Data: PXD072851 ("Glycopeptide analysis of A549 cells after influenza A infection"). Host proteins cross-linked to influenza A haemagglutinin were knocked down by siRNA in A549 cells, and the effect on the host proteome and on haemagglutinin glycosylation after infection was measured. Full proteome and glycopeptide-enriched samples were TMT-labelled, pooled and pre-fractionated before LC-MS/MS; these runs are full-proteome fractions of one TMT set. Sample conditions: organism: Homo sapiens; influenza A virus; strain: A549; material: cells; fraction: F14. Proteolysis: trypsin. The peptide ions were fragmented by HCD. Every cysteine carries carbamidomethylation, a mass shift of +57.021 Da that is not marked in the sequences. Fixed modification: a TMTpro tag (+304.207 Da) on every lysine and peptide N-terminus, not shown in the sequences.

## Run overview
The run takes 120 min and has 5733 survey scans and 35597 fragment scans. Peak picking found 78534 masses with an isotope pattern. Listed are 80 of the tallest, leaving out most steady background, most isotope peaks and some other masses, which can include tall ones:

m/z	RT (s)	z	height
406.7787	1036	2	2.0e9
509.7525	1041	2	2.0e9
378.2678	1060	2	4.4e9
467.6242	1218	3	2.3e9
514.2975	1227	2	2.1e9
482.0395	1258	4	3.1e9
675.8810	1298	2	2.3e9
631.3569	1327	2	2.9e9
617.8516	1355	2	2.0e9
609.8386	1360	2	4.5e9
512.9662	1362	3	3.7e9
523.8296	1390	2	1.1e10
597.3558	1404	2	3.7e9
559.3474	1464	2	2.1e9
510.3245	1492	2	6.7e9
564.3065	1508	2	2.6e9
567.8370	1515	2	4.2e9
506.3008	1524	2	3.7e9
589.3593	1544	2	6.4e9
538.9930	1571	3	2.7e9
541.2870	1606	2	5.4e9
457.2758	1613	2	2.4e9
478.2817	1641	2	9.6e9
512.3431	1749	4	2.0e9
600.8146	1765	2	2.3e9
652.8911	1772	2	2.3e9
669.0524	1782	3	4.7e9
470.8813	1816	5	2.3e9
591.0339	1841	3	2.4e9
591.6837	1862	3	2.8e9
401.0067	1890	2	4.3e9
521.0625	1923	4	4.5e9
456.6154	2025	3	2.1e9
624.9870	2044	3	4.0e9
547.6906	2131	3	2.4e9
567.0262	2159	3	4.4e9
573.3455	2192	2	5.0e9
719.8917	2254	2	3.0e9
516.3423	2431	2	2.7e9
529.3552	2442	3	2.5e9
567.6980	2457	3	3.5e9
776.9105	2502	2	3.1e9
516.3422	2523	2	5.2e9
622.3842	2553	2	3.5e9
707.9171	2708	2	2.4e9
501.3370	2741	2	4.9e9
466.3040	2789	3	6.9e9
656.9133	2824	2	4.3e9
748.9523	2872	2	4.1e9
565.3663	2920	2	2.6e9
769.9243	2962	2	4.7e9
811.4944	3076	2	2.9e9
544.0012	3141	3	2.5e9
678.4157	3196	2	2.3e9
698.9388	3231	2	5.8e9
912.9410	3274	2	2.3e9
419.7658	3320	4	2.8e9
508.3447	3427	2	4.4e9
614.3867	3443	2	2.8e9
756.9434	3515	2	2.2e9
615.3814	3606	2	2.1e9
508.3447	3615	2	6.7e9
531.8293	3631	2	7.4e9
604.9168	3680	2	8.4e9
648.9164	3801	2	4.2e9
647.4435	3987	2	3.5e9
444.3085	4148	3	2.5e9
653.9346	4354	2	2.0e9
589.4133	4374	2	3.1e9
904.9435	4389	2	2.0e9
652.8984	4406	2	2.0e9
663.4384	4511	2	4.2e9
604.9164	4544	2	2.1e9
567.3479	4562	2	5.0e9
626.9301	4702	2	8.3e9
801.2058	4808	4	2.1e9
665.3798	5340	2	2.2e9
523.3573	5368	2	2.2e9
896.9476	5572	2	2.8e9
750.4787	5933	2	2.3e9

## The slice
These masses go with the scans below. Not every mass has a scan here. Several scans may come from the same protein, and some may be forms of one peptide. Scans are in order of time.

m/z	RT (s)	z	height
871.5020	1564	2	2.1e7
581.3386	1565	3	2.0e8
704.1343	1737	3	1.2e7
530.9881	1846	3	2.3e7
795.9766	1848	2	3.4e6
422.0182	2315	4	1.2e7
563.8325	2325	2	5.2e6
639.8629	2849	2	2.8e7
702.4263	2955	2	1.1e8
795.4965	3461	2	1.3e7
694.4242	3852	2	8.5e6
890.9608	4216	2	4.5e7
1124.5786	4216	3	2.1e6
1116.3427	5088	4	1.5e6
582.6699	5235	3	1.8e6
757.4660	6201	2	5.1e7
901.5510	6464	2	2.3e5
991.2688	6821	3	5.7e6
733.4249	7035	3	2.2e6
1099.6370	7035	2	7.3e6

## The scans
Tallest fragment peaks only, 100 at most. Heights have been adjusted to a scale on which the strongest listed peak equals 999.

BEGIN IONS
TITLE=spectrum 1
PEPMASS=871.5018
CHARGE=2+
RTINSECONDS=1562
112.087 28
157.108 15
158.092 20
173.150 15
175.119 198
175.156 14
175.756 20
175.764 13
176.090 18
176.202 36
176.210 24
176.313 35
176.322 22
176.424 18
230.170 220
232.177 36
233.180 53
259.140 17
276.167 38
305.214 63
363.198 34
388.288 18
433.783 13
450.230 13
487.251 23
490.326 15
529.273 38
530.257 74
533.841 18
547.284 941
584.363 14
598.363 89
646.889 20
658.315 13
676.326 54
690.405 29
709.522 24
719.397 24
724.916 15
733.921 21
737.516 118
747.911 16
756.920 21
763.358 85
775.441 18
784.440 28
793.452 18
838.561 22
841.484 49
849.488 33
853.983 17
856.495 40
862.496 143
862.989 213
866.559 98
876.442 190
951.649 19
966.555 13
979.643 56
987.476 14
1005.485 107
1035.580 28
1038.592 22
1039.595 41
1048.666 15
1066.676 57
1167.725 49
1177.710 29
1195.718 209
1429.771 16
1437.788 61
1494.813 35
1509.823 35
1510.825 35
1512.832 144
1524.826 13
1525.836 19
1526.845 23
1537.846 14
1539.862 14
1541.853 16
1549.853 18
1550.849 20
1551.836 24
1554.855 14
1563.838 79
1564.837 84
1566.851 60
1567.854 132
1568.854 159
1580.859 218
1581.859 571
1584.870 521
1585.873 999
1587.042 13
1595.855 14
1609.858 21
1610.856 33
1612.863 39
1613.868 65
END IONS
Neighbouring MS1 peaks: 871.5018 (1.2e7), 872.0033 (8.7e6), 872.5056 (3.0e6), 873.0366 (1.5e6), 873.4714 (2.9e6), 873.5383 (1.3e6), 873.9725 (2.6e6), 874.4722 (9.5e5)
Peptide: KELSEPSSTR
Match confidence: 0.99
From: Carbamoyl-phosphate synthase [ammonia], mitochondrial (CPS1, P31327)
Fragment ions: 112.087 is immonium R-NH3, 157.108 is y1-H2O, 158.092 is y1-NH3, 175.119 is y1, 259.140 is y2-NH3, 276.167 is y2, 305.214 is intact tag, 363.198 is y3, 450.230 is y4, 529.273 is y5-H2O, 530.257 is y5-NH3, 547.284 is y5, 598.363 is b5++, 646.889 is b6++, 658.315 is y6-H2O, 676.326 is y6, 690.405 is b7++, 709.522 is a1, 724.916 is b8-H2O++, 733.921 is b8++, 737.516 is b1, 763.358 is y7, 775.441 is b9-H2O++, 784.440 is b9++, 838.561 is a2, 862.496 is p-H2O++, 862.989 is p-NH3++, 866.559 is b2, 876.442 is y8, 951.649 is a3, 979.643 is b3, 987.476 is y9-H2O, 1005.485 is y9, 1048.666 is b4-H2O, 1066.676 is b4, 1167.725 is a5, 1177.710 is b5-H2O, 1195.718 is b5, 1550.849 is b9-NH3

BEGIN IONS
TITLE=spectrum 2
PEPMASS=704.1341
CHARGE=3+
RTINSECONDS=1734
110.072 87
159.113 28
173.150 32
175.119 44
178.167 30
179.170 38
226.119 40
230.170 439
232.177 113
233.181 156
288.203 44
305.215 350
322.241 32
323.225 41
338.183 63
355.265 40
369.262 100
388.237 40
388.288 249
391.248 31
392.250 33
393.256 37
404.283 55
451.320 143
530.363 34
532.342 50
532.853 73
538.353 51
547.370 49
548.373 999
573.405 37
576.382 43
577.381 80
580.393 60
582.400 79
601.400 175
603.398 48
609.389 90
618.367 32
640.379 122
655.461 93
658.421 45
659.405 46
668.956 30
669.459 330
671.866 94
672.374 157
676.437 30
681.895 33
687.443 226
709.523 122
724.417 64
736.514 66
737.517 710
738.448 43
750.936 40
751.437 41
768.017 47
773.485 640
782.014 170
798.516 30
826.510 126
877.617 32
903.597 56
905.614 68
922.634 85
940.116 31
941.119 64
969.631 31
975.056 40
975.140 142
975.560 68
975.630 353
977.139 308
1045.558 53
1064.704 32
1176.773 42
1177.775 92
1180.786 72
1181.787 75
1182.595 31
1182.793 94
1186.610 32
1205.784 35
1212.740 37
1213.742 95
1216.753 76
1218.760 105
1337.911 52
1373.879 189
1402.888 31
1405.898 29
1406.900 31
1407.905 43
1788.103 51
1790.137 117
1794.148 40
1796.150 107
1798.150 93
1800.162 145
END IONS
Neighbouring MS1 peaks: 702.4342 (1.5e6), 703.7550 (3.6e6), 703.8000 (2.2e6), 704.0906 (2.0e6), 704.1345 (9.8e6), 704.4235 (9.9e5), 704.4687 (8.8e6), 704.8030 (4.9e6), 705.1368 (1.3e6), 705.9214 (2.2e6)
Peptide: KPAKPQPK
Match confidence: 0.99
From: YTH domain-containing family protein 3 (YTHDF3, Q7Z739) (or a close relative)
Fragment ions: 305.215 is intact tag, 369.262 is b1++, 451.320 is y1, 530.363 is y2-H2O, 548.373 is y2, 601.400 is internal PAK, 603.398 is y5++, 658.421 is y3-H2O, 659.405 is y3-NH3, 669.459 is b4++, 676.437 is y3, 687.443 is y7++, 709.523 is a1, 737.517 is b1, 773.485 is y4, 782.014 is b6++, 826.510 is internal PAKPQ, 877.617 is a3, 905.614 is b3, 1205.784 is y5, 1337.911 is b4, 1373.879 is y7
Probably co-isolated: VKVEPSHDASK, 3+, precursor 703.76. Ions: 538.353 is y2, 609.389 is y3, 724.417 is y4, 1045.558 is y7, 1064.704 is b4

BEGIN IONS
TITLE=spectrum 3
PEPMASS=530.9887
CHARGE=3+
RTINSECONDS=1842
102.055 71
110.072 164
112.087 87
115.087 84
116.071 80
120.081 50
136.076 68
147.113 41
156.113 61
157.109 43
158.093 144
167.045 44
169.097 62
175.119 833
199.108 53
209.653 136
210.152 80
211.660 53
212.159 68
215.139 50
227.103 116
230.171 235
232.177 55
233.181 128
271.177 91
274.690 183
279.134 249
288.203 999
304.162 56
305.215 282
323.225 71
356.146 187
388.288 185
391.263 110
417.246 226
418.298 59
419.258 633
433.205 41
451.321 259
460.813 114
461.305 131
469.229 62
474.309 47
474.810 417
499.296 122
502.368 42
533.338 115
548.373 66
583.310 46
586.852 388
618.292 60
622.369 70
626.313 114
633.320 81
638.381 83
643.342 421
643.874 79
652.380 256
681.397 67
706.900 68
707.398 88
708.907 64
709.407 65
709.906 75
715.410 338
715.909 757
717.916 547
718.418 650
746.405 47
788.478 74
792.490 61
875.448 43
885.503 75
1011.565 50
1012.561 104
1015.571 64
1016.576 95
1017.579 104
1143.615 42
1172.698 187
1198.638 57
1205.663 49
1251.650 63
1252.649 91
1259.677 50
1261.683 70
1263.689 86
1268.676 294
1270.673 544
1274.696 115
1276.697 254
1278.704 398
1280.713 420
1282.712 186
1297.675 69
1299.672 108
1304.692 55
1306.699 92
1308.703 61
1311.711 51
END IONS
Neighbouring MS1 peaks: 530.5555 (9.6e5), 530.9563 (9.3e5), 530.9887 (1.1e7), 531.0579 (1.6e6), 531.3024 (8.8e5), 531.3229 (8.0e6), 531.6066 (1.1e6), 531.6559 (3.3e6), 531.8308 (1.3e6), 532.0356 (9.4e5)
Peptide: NPKPEELR
Match confidence: 0.95
From: Protein PALS1 (PALS1, Q8N3R9)
Fragment ions: 102.055 is immonium E, 112.087 is immonium R-NH3, 157.109 is y1-H2O, 158.093 is y1-NH3, 175.119 is y1, 271.177 is y2-NH3, 288.203 is y2, 305.215 is intact tag, 356.146 is internal PEE, 391.263 is a1, 417.246 is y3, 419.258 is b1, 469.229 is internal PEEL, 474.810 is b3++, 586.852 is y7++, 626.313 is y5-NH3, 643.342 is y5, 652.380 is b6++, 885.503 is internal PKPEE, 1172.698 is y7

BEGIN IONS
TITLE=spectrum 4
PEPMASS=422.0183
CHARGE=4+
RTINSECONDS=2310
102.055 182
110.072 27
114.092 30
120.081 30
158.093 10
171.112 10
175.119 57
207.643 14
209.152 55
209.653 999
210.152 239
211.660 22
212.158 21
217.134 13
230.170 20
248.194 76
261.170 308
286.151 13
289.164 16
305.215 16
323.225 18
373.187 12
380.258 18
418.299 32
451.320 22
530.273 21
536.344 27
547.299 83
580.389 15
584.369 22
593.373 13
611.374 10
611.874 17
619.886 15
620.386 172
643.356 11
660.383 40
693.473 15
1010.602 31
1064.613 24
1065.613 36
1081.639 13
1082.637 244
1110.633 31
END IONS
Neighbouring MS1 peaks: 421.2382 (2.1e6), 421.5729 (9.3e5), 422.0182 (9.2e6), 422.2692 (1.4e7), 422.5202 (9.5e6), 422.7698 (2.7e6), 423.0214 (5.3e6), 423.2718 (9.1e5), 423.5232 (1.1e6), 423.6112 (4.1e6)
Peptide: none found

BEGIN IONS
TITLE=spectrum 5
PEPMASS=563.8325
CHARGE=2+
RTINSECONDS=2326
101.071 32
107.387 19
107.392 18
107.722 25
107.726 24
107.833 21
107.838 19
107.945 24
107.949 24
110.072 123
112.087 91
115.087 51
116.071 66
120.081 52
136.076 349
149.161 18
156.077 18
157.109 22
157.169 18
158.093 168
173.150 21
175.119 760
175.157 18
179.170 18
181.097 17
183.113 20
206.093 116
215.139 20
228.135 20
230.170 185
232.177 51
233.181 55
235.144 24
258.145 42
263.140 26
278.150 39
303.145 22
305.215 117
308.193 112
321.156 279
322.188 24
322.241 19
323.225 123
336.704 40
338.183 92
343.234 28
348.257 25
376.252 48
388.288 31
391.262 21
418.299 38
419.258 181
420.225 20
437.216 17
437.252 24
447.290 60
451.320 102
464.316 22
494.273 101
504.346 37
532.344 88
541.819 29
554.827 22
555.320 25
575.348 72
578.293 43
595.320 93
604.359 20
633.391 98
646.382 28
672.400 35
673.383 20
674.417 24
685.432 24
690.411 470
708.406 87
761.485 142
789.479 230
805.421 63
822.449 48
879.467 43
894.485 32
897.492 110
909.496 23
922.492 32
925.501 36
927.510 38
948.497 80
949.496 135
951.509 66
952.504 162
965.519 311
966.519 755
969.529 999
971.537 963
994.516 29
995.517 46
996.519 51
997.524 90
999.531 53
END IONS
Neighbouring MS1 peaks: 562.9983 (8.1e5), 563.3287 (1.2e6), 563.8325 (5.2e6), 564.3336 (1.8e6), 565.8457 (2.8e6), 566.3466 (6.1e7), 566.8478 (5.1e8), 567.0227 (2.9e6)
Peptide: NLTGVYR
Match confidence: 0.99
From: Insulin receptor substrate 2 (IRS2, Q9Y4H2)
Fragment ions: 112.087 is immonium R-NH3, 136.076 is immonium Y, 157.109 is y1-H2O, 158.093 is y1-NH3, 175.119 is y1, 258.145 is internal TGV, 305.215 is intact tag, 321.156 is y2-NH3, 338.183 is y2, 391.262 is a1, 419.258 is b1, 420.225 is y3-NH3, 437.252 is y3, 494.273 is y4, 504.346 is a2, 532.344 is b2, 554.827 is p-H2O++, 555.320 is p-NH3++, 578.293 is y5-NH3, 595.320 is y5, 633.391 is b3, 672.400 is b4-H2O, 673.383 is b4-NH3, 690.411 is b4, 708.406 is y6, 761.485 is a5, 789.479 is b5

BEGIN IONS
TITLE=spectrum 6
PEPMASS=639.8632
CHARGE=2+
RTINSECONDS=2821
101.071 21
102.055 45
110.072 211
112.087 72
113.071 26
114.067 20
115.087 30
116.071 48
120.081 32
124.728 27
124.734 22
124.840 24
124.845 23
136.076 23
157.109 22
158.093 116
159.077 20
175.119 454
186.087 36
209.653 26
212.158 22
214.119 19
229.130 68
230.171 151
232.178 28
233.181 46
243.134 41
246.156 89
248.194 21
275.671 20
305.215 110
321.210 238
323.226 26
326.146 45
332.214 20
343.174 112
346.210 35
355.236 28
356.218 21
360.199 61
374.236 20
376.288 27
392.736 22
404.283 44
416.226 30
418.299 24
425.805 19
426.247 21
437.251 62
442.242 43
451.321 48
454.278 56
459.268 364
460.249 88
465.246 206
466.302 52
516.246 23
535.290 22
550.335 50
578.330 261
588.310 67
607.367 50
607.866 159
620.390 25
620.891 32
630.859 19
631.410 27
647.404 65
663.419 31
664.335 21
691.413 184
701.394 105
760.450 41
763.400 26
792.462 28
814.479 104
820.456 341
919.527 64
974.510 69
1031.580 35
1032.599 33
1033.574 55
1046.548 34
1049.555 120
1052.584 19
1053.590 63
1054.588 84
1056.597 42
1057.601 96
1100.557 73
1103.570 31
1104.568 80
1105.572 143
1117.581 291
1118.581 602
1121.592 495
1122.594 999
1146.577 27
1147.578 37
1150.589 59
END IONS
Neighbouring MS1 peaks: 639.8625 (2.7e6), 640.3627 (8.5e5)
Peptide: CIIEVNAR
Match confidence: 0.99
From: Carbamoyl-phosphate synthase [ammonia], mitochondrial (CPS1, P31327)
Fragment ions: 102.055 is immonium E, 112.087 is immonium R-NH3, 157.109 is y1-H2O, 158.093 is y1-NH3, 175.119 is y1, 229.130 is y2-NH3, 246.156 is y2, 305.215 is intact tag, 343.174 is y3-NH3, 356.218 is internal IIE, 360.199 is y3, 437.251 is a1, 442.242 is y4-NH3, 459.268 is y4, 465.246 is b1, 550.335 is a2, 578.330 is b2, 588.310 is y5, 630.859 is p-H2O++, 663.419 is a3, 691.413 is b3, 701.394 is y6, 792.462 is a4, 814.479 is y7, 820.456 is b4, 919.527 is b5, 1033.574 is b6

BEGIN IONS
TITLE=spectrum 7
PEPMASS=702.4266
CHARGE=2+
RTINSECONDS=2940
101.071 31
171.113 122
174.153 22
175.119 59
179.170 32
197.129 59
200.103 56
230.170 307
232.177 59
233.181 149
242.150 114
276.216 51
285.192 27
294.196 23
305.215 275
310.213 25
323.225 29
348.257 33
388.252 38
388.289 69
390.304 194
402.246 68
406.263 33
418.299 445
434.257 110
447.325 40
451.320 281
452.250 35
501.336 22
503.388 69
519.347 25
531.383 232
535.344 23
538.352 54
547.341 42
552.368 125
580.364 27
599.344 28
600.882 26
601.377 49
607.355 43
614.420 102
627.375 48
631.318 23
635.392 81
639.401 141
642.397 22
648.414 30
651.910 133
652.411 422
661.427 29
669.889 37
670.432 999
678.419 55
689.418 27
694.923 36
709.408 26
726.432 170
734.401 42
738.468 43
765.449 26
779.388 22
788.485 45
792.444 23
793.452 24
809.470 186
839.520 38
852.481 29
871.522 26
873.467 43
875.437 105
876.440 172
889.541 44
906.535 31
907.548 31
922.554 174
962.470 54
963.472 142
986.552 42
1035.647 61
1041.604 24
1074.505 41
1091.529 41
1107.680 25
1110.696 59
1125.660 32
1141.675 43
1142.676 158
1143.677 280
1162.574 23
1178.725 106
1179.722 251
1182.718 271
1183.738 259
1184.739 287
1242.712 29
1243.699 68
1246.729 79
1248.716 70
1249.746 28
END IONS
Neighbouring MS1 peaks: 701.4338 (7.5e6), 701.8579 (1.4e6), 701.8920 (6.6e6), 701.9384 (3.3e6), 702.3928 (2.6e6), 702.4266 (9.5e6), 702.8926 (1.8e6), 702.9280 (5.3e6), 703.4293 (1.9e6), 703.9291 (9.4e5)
Peptide: LLM(ox)SSTK
Match confidence: 0.99
From: Exosome complex component RRP46 (EXOSC5, Q9NQT4)
Fragment ions: 305.215 is intact tag, 390.304 is a1, 418.299 is b1, 451.320 is y1, 503.388 is a2, 531.383 is b2, 535.344 is y2-NH3, 552.368 is y2, 614.420 is b3-CH4SO, 639.401 is y3, 678.419 is b3, 709.408 is y4-NH3, 726.432 is y4, 765.449 is b4, 788.485 is b5-CH4SO, 809.470 is y5-CH4SO, 852.481 is b5, 873.467 is y5, 922.554 is y6-CH4SO, 986.552 is y6

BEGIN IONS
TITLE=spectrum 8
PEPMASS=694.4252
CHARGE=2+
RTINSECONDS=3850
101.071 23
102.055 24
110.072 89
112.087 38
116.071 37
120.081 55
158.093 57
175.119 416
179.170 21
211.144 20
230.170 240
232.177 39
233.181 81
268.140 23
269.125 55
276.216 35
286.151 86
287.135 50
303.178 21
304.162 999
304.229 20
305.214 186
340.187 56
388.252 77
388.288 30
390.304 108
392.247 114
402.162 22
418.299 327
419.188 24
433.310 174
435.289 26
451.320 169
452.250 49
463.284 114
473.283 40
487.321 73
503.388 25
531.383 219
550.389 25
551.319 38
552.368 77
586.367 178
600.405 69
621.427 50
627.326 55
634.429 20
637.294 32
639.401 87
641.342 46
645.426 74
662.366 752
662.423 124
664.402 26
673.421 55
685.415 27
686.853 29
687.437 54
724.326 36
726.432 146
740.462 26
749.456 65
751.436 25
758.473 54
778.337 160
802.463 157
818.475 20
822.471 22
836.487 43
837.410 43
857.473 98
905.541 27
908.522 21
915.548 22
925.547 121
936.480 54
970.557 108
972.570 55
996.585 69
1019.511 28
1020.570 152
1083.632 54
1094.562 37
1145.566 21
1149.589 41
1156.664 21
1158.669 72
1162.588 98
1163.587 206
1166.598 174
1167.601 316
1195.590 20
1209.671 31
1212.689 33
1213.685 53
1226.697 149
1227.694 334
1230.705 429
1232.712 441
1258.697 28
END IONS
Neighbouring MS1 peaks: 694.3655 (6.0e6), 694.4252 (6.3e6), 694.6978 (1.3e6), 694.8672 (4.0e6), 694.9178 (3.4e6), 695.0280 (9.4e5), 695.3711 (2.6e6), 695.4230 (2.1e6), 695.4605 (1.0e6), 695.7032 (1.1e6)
Against scan 7, the neutral mass is about 16.00 Da lighter. The peaks in common include that scan's b1, b2, y1, y2, y3 and y4. Moved by the same mass: scan 7's b3 to 662.423, b4 to 749.456, b5 to 836.487, y5 to 857.473, y6 to 970.557.
Peptide: LLMSSTK
Match confidence: 0.99
From: Exosome complex component RRP46 (EXOSC5, Q9NQT4)
Fragment ions: 305.214 is intact tag, 390.304 is a1, 418.299 is b1, 433.310 is y1-H2O, 451.320 is y1, 503.388 is a2, 531.383 is b2, 552.368 is y2, 634.429 is a3, 639.401 is y3, 662.423 is b3, 726.432 is y4, 749.456 is b4, 818.475 is b5-H2O, 836.487 is b5, 857.473 is y5, 970.557 is y6
Probably co-isolated: M(ox)VLSAFDER, 2+, precursor 694.37. Ions: 175.119 is y1, 304.162 is y2, 419.188 is y3, 551.319 is b2, 637.294 is y5, 664.402 is b3, 724.326 is y6, 751.436 is b4, 822.471 is b5, 837.410 is y7, 936.480 is y8

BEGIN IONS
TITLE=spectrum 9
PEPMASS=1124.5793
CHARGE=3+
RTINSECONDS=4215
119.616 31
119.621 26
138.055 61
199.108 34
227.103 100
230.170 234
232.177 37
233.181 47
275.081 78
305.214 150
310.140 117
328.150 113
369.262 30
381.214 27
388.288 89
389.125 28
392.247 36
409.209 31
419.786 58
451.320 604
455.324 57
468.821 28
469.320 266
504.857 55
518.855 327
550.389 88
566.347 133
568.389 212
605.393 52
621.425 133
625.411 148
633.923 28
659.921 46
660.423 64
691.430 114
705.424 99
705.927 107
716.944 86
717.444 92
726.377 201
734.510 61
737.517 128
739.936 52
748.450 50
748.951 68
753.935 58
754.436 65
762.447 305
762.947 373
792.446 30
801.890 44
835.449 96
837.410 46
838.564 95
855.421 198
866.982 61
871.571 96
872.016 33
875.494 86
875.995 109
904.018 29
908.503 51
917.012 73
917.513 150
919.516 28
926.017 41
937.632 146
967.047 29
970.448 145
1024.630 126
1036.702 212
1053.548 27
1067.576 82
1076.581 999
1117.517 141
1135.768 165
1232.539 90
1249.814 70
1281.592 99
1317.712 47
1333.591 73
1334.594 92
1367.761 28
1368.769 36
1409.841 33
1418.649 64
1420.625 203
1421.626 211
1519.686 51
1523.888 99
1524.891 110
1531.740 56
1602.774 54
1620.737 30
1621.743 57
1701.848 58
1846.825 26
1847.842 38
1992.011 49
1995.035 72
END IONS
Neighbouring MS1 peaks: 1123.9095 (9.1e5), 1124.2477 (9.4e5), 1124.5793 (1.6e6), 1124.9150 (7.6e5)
Peptide: KTVVVNCNPETVSTDFDECDK selected as M+2
Match confidence: 0.99
From: Carbamoyl-phosphate synthase [ammonia], mitochondrial (CPS1, P31327)
Fragment ions: 199.108 is internal PE-CO, 227.103 is internal PE, 275.081 is internal NC, 305.214 is intact tag, 310.140 is internal PET-H2O, 328.150 is internal PET, 369.262 is b1++, 389.125 is internal NCN, 419.786 is b2++, 451.320 is y1, 469.320 is b3++, 518.855 is b4++, 566.347 is y2, 568.389 is b5++, 625.411 is b6++, 705.424 is b7++, 705.927 is b7++ isotope, 726.377 is y3, 737.517 is b1, 753.935 is b8-NH3++, 754.436 is b8-NH3++ isotope, 762.447 is b8++, 762.947 is b8++ isotope, 837.410 is y4-H2O, 838.564 is b2, 855.421 is y4, 866.982 is b10-NH3++, 875.494 is b10++, 875.995 is b10++ isotope, 917.012 is b11-H2O++, 917.513 is b11-NH3++, 926.017 is b11++, 937.632 is b3, 967.047 is b12-NH3++, 970.448 is y5, 1036.702 is b4, 1117.517 is y6, 1135.768 is b5, 1232.539 is y7, 1249.814 is b6, 1333.591 is y8, 1334.594 is y8 isotope, 1409.841 is b7, 1420.625 is y9, 1421.626 is y9 isotope, 1519.686 is y10, 1523.888 is b8, 1524.891 is b8 isotope, 1620.737 is y11, 1621.743 is y11 isotope, 1846.825 is y13, 1847.842 is y13 isotope

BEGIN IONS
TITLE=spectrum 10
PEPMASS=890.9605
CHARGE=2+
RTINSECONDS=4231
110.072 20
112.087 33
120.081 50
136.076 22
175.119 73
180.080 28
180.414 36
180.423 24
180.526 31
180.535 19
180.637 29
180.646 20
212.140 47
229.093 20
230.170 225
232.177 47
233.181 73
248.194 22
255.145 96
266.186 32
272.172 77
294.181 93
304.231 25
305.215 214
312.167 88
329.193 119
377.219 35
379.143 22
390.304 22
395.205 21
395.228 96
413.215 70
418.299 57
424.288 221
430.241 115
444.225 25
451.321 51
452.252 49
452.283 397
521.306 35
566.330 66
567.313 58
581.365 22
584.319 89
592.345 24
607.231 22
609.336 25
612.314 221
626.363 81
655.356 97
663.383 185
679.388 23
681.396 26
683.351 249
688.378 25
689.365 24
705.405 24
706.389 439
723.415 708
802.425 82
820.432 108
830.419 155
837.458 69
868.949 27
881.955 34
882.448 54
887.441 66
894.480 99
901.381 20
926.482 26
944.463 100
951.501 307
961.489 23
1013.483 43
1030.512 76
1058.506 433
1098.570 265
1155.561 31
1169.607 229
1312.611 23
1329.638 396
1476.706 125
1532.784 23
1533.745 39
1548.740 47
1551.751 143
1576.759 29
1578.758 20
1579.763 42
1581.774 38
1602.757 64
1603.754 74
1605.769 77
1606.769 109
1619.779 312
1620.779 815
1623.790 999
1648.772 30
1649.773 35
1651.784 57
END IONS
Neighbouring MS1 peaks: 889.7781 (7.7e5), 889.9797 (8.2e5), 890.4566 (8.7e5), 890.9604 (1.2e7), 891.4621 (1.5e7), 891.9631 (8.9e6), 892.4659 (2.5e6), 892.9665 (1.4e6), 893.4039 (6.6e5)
Peptide: FCAFGGNPPVTGPR
Match confidence: 0.99
From: DNA-directed RNA polymerase I subunit RPA34 (POLR1G, O15446)
Fragment ions: 112.087 is immonium R-NH3, 120.081 is immonium F, 175.119 is y1, 229.093 is internal GGN, 255.145 is y2-NH3, 272.172 is y2, 294.181 is internal PPV, 305.215 is intact tag, 312.167 is y3-NH3, 329.193 is y3, 379.143 is internal CAF, 395.228 is internal PPVT, 413.215 is y4-NH3, 424.288 is a1, 430.241 is y4, 452.252 is internal PPVTG, 452.283 is b1, 584.319 is a2, 609.336 is y6-NH3, 612.314 is b2, 626.363 is y6, 655.356 is a3, 683.351 is b3, 705.405 is y7-H2O, 706.389 is y7-NH3, 723.415 is y7, 802.425 is a4, 820.432 is y8-NH3, 830.419 is b4, 837.458 is y8, 881.955 is p-H2O++, 882.448 is p-NH3++, 887.441 is b5, 894.480 is y9, 944.463 is b6, 951.501 is y10, 1030.512 is a7, 1058.506 is b7, 1098.570 is y11, 1155.561 is b8, 1169.607 is y12, 1312.611 is y13-NH3, 1329.638 is y13

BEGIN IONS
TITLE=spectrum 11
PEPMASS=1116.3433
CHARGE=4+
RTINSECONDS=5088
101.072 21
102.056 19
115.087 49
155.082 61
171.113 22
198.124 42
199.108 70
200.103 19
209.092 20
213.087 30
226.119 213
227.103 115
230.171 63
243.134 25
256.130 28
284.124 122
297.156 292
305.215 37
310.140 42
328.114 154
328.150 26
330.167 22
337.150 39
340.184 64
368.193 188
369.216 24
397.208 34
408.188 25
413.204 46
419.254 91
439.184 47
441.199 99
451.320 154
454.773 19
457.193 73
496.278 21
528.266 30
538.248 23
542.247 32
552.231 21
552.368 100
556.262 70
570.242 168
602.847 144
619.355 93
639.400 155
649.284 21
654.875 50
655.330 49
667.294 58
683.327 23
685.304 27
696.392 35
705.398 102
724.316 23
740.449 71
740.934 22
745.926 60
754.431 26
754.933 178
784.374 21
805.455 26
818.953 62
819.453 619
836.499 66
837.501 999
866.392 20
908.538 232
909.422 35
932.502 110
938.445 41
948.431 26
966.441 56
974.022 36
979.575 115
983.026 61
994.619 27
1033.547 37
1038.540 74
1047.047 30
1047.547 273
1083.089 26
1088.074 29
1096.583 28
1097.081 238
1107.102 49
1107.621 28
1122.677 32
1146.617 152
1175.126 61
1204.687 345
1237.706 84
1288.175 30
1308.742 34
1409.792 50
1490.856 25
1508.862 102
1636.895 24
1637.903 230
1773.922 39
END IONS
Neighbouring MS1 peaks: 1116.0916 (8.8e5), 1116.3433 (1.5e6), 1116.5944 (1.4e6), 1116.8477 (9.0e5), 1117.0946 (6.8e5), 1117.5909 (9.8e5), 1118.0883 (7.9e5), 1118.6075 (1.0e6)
Peptide: EKQQDATVEPETEVVGPELPDDLEPQAAPTSTK selected as M+1
Match confidence: 0.99
From: DNA-directed RNA polymerase I subunit RPA34 (POLR1G, O15446)
Fragment ions: 101.072 is immonium Q, 102.056 is immonium E, 155.082 is internal GP, 171.113 is internal PT-CO, 198.124 is internal PQ-CO, 199.108 is internal PT, 200.103 is internal QA, 209.092 is internal EP-H2O, 213.087 is internal PD, 226.119 is internal PQ, 227.103 is internal EP, 243.134 is internal EL, 284.124 is internal GPE, 297.156 is internal PQA, 305.215 is intact tag, 310.140 is internal PET-H2O, 328.114 is internal PDD, 328.150 is internal PET, 330.167 is internal TVE, 340.184 is internal PEL, 368.193 is internal PQAA, 397.208 is internal GPEL, 419.254 is y5++, 441.199 is internal LPDD, 451.320 is y1, 454.773 is y6++, 457.193 is internal EPET, 552.368 is y2, 556.262 is internal PETEV, 570.242 is internal PDDLE, 602.847 is y9++, 619.355 is b5++, 639.400 is y3, 654.875 is b6++, 655.330 is internal PETEVV, 667.294 is internal PELPDD, 696.392 is b7-H2O++, 705.398 is b7++, 740.449 is y4, 745.926 is b8-H2O++, 754.933 is b8++, 819.453 is b9++, 837.501 is y5, 908.538 is y6, 932.502 is b11++, 974.022 is b12-H2O++, 979.575 is y7, 983.026 is b12++, 994.619 is b3, 1038.540 is b13-H2O++, 1047.547 is b13++, 1088.074 is b14-H2O++, 1097.081 is b14++, 1122.677 is b4, 1146.617 is b15++, 1175.126 is b16++, 1204.687 is y9, 1237.706 is b5, 1288.175 is b18++, 1308.742 is b6, 1409.792 is b7, 1490.856 is b8-H2O, 1508.862 is b8, 1637.903 is b9, 1773.922 is y14

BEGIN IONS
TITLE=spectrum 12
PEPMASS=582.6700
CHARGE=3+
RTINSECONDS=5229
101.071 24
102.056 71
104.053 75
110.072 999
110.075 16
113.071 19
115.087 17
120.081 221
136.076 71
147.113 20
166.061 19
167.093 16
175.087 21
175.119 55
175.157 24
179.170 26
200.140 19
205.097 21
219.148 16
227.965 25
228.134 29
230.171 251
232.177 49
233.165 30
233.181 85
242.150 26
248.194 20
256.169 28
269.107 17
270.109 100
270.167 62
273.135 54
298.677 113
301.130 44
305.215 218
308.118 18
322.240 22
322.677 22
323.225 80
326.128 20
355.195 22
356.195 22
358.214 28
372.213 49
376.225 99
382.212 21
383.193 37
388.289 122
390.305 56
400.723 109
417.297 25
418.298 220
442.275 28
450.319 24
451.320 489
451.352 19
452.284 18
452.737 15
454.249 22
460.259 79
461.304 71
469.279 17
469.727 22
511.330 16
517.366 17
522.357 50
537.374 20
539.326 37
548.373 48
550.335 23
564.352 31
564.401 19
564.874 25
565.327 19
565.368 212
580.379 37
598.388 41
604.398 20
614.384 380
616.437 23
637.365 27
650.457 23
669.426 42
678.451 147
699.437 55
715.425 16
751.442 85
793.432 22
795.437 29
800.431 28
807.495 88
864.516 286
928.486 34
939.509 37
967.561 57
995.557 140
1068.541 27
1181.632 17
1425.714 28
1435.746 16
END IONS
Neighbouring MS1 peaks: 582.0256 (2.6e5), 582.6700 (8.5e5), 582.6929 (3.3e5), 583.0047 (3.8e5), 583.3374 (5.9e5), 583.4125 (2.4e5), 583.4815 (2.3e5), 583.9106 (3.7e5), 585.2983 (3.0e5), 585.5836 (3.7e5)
Peptide: LFLEGMHYK
Match confidence: 0.99
From: Rab5 GDP/GTP exchange factor (RABGEF1, Q9UJ41)
Fragment ions: 102.056 is immonium E, 104.053 is immonium M, 110.072 is immonium H, 120.081 is immonium F, 136.076 is immonium Y, 269.107 is internal MH, 273.135 is internal HY-CO, 301.130 is internal HY, 305.215 is intact tag, 326.128 is internal GMH, 376.225 is y3++, 390.305 is a1, 418.298 is b1, 451.320 is y1, 537.374 is a2, 565.368 is b2, 614.384 is y2, 650.457 is a3, 678.451 is b3, 751.442 is y3, 807.495 is b4, 864.516 is b5, 939.509 is y5, 967.561 is a6, 995.557 is b6, 1068.541 is y6, 1181.632 is y7

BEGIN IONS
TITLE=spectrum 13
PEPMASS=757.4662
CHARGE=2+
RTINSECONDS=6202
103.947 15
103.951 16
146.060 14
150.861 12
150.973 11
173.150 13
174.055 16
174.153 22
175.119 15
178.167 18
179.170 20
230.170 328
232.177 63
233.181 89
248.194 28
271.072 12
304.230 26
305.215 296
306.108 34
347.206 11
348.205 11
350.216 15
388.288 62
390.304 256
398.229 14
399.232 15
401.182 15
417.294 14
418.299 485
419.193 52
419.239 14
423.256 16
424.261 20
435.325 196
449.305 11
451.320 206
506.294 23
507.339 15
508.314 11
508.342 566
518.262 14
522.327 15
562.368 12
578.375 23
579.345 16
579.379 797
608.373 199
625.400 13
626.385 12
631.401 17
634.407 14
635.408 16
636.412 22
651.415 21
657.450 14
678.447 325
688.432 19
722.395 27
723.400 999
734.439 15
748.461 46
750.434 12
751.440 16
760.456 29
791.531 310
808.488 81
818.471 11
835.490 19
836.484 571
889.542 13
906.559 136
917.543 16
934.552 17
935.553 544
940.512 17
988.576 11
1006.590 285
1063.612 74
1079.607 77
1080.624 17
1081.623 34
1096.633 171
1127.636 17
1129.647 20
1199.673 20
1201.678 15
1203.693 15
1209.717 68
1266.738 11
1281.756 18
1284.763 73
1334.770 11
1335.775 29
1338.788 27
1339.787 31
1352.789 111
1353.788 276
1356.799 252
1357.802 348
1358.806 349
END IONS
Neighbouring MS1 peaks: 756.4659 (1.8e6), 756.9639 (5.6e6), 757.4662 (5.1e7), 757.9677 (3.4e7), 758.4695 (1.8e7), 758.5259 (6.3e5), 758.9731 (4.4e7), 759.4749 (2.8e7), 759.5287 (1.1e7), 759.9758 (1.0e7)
Peptide: LFAEAVQK
Match confidence: 0.45
From: Carbamoyl-phosphate synthase [ammonia], mitochondrial (CPS1, P31327), if the peptide is right
Fragment ions: 305.215 is intact tag, 390.304 is a1, 418.299 is b1, 419.193 is internal FAEA, 451.320 is y1, 579.379 is y2, 678.447 is y3, 748.461 is p-H2O++, 808.488 is a5, 818.471 is b5-H2O, 836.484 is b5, 917.543 is b6-H2O, 935.553 is b6, 1063.612 is b7, 1079.607 is y7-NH3, 1096.633 is y7

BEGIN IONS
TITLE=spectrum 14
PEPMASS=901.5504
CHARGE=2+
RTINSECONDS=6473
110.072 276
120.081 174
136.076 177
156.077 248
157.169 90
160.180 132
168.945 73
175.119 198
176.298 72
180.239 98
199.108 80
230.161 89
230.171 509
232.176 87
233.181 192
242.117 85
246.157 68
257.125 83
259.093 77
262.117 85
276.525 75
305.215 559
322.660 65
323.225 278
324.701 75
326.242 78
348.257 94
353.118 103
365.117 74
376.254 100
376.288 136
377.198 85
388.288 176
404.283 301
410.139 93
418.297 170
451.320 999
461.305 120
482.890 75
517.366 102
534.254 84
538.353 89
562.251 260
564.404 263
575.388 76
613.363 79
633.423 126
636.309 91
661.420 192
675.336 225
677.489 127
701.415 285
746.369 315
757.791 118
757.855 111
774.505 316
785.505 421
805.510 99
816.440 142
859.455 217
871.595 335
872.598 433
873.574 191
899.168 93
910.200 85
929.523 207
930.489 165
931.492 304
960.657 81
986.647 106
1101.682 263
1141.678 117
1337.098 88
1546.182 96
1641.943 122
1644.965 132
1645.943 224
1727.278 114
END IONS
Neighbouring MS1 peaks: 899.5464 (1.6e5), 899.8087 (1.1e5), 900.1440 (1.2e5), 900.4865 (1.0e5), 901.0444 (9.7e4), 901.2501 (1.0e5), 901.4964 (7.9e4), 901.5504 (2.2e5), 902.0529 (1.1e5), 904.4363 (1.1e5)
Peptide: VSGLLVLDYSK
Match confidence: 0.98
From: Carbamoyl-phosphate synthase [ammonia], mitochondrial (CPS1, P31327)
Fragment ions: 136.076 is immonium Y, 305.215 is intact tag, 326.242 is internal LLV, 376.288 is a1, 404.283 is b1, 451.320 is y1, 538.353 is y2, 633.423 is a4, 661.420 is b4, 701.415 is y3, 774.505 is b5, 816.440 is y4, 873.574 is b6, 929.523 is y5, 1101.682 is b8, 1141.678 is y7

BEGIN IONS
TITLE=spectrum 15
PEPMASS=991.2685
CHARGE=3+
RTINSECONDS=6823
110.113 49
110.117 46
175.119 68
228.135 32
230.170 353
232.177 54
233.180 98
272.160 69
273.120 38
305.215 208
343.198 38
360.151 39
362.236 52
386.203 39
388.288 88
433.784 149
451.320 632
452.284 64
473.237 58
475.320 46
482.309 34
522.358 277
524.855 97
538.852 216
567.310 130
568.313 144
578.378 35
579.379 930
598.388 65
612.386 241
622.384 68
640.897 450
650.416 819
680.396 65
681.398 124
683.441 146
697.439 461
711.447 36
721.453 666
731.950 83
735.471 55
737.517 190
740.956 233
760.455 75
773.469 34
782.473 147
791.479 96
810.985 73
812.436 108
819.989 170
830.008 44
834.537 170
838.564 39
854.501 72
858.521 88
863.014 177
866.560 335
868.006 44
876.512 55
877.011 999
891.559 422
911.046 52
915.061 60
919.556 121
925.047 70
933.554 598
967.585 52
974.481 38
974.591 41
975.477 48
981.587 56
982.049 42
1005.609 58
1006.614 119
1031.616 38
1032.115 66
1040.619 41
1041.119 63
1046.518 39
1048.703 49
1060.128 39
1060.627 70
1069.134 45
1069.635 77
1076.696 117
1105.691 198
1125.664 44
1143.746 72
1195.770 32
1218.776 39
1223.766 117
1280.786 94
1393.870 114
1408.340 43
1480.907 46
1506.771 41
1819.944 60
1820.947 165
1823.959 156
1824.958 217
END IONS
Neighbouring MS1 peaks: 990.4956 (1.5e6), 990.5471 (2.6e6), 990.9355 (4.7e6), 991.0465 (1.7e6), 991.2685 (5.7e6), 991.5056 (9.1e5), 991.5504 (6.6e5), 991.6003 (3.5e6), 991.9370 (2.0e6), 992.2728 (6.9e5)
Peptide: KEPLFGISTGNLITGLAAGAK selected as M+1
Match confidence: 0.99
From: Carbamoyl-phosphate synthase [ammonia], mitochondrial (CPS1, P31327)
Fragment ions: 228.135 is internal NL, 272.160 is internal ITG, 273.120 is internal TGN, 305.215 is intact tag, 343.198 is internal TGLA, 360.151 is internal STGN, 386.203 is internal TGNL, 433.784 is b2++, 451.320 is y1, 482.309 is b3++, 522.358 is y2, 538.852 is b4++, 579.379 is y3, 612.386 is b5++, 640.897 is b6++, 650.416 is y4, 697.439 is b7++, 721.453 is y5, 731.950 is b8-H2O++, 737.517 is b1, 740.956 is b8++, 782.473 is b9-H2O++, 791.479 is b9++, 810.985 is b10-H2O++, 819.989 is b10++, 834.537 is y6, 838.564 is a2, 866.560 is b2, 868.006 is b11-H2O++, 877.011 is b11++, 891.559 is y7, 925.047 is b12-NH3++, 933.554 is b12++, 974.591 is y8-H2O, 981.587 is b13-NH3++, 1031.616 is b14-H2O++, 1032.115 is b14-NH3++, 1040.619 is b14++, 1041.119 is b14++ isotope, 1048.703 is a4, 1060.128 is b15-H2O++, 1060.627 is b15-H2O++ isotope, 1069.134 is b15++, 1069.635 is b15++ isotope, 1076.696 is b4, 1105.691 is y9, 1125.664 is b16++, 1195.770 is a5, 1218.776 is y10, 1223.766 is b5, 1280.786 is b6, 1393.870 is b7, 1480.907 is b8

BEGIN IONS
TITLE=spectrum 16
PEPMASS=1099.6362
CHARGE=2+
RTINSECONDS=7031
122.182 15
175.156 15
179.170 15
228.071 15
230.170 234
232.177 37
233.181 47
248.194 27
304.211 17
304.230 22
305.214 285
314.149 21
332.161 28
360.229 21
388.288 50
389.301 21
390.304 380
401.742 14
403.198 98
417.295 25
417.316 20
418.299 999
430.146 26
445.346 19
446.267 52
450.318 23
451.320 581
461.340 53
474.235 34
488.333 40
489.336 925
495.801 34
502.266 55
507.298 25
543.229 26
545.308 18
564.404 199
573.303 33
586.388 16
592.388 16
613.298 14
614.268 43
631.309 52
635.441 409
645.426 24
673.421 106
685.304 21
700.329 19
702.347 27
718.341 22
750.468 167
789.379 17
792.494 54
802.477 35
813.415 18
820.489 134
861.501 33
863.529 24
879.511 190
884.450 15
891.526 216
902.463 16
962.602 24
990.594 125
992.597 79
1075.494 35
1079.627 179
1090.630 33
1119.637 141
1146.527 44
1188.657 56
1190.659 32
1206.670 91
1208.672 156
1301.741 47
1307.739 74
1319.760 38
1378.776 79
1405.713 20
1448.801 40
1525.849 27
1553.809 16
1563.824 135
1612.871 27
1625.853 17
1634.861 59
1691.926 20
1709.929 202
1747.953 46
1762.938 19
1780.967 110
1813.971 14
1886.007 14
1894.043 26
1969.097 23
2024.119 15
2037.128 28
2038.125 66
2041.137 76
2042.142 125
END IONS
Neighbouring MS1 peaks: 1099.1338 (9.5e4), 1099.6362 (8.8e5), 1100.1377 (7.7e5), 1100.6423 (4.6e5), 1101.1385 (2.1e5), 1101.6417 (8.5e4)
Peptide: IAPSFAVESIEDALK
Match confidence: 0.99
From: Carbamoyl-phosphate synthase [ammonia], mitochondrial (CPS1, P31327)
Fragment ions: 305.214 is intact tag, 314.149 is internal PSF-H2O, 332.161 is internal PSF, 390.304 is a1, 403.198 is internal APSF, 418.299 is b1, 451.320 is y1, 461.340 is a2, 489.336 is b2, 502.266 is internal PSFAV, 564.404 is y2, 586.388 is b3, 631.309 is internal PSFAVE, 635.441 is y3, 645.426 is a4, 673.421 is b4, 750.468 is y4, 792.494 is a5, 802.477 is b5-H2O, 820.489 is b5, 861.501 is y5-H2O, 863.529 is a6, 879.511 is y5, 891.526 is b6, 962.602 is a7, 990.594 is b7, 992.597 is y6, 1079.627 is y7, 1090.630 is p-H2O++, 1119.637 is b8, 1188.657 is b9-H2O, 1190.659 is y8-H2O, 1206.670 is b9, 1208.672 is y8, 1301.741 is b10-H2O, 1307.739 is y9, 1319.760 is b10, 1378.776 is y10, 1448.801 is b11, 1525.849 is y11, 1563.824 is b12, 1612.871 is y12, 1634.861 is b13, 1691.926 is y13-H2O, 1709.929 is y13, 1747.953 is b14, 1780.967 is y14

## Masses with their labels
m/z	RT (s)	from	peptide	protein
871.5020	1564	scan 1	KELSEPSSTR	CPS1
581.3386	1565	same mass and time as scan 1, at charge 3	KELSEPSSTR	CPS1
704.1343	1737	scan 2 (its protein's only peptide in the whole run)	KPAKPQPK	YTHDF3 (or a close relative) (rests on one peptide)
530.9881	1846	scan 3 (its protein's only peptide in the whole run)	NPKPEELR	PALS1 (rests on one peptide)
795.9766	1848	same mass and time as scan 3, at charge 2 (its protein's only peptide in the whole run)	NPKPEELR	PALS1 (rests on one peptide)
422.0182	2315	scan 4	no label	-
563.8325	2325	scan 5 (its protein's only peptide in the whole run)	NLTGVYR	IRS2 (rests on one peptide)
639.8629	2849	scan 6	CIIEVNAR	CPS1
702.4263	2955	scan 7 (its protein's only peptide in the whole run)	LLM(ox)SSTK	EXOSC5 (rests on one peptide)
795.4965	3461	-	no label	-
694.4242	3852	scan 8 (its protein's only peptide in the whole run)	LLMSSTK	EXOSC5 (rests on one peptide)
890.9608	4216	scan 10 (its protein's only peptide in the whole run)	FCAFGGNPPVTGPR	POLR1G (rests on one peptide)
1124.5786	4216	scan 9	KTVVVNCNPETVSTDFDECDK selected as M+2	CPS1
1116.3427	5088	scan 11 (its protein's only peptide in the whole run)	EKQQDATVEPETEVVGPELPDDLEPQAAPTSTK selected as M+1	POLR1G (rests on one peptide)
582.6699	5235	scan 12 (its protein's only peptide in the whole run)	LFLEGMHYK	RABGEF1 (rests on one peptide)
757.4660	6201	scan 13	LFAEAVQK (only a guess)	CPS1, if the peptide is right
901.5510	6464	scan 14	VSGLLVLDYSK	CPS1
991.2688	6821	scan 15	KEPLFGISTGNLITGLAAGAK selected as M+1	CPS1
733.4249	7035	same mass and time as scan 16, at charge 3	IAPSFAVESIEDALK	CPS1
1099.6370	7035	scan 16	IAPSFAVESIEDALK	CPS1

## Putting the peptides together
- Scans 1, 6, 9, 14, 15 and 16: 6 peptides of Carbamoyl-phosphate synthase [ammonia], mitochondrial (CPS1, P31327). These scans cover residues 128-138, 287-307, 561-575, 711-718, 841-850 and 1009-1029 of its 1500 residues. Scan 13 may belong here too.
- Scans 10 and 11: 2 peptides of DNA-directed RNA polymerase I subunit RPA34 (POLR1G, O15446). These scans cover residues 149-162 and 390-422 of its 510 residues.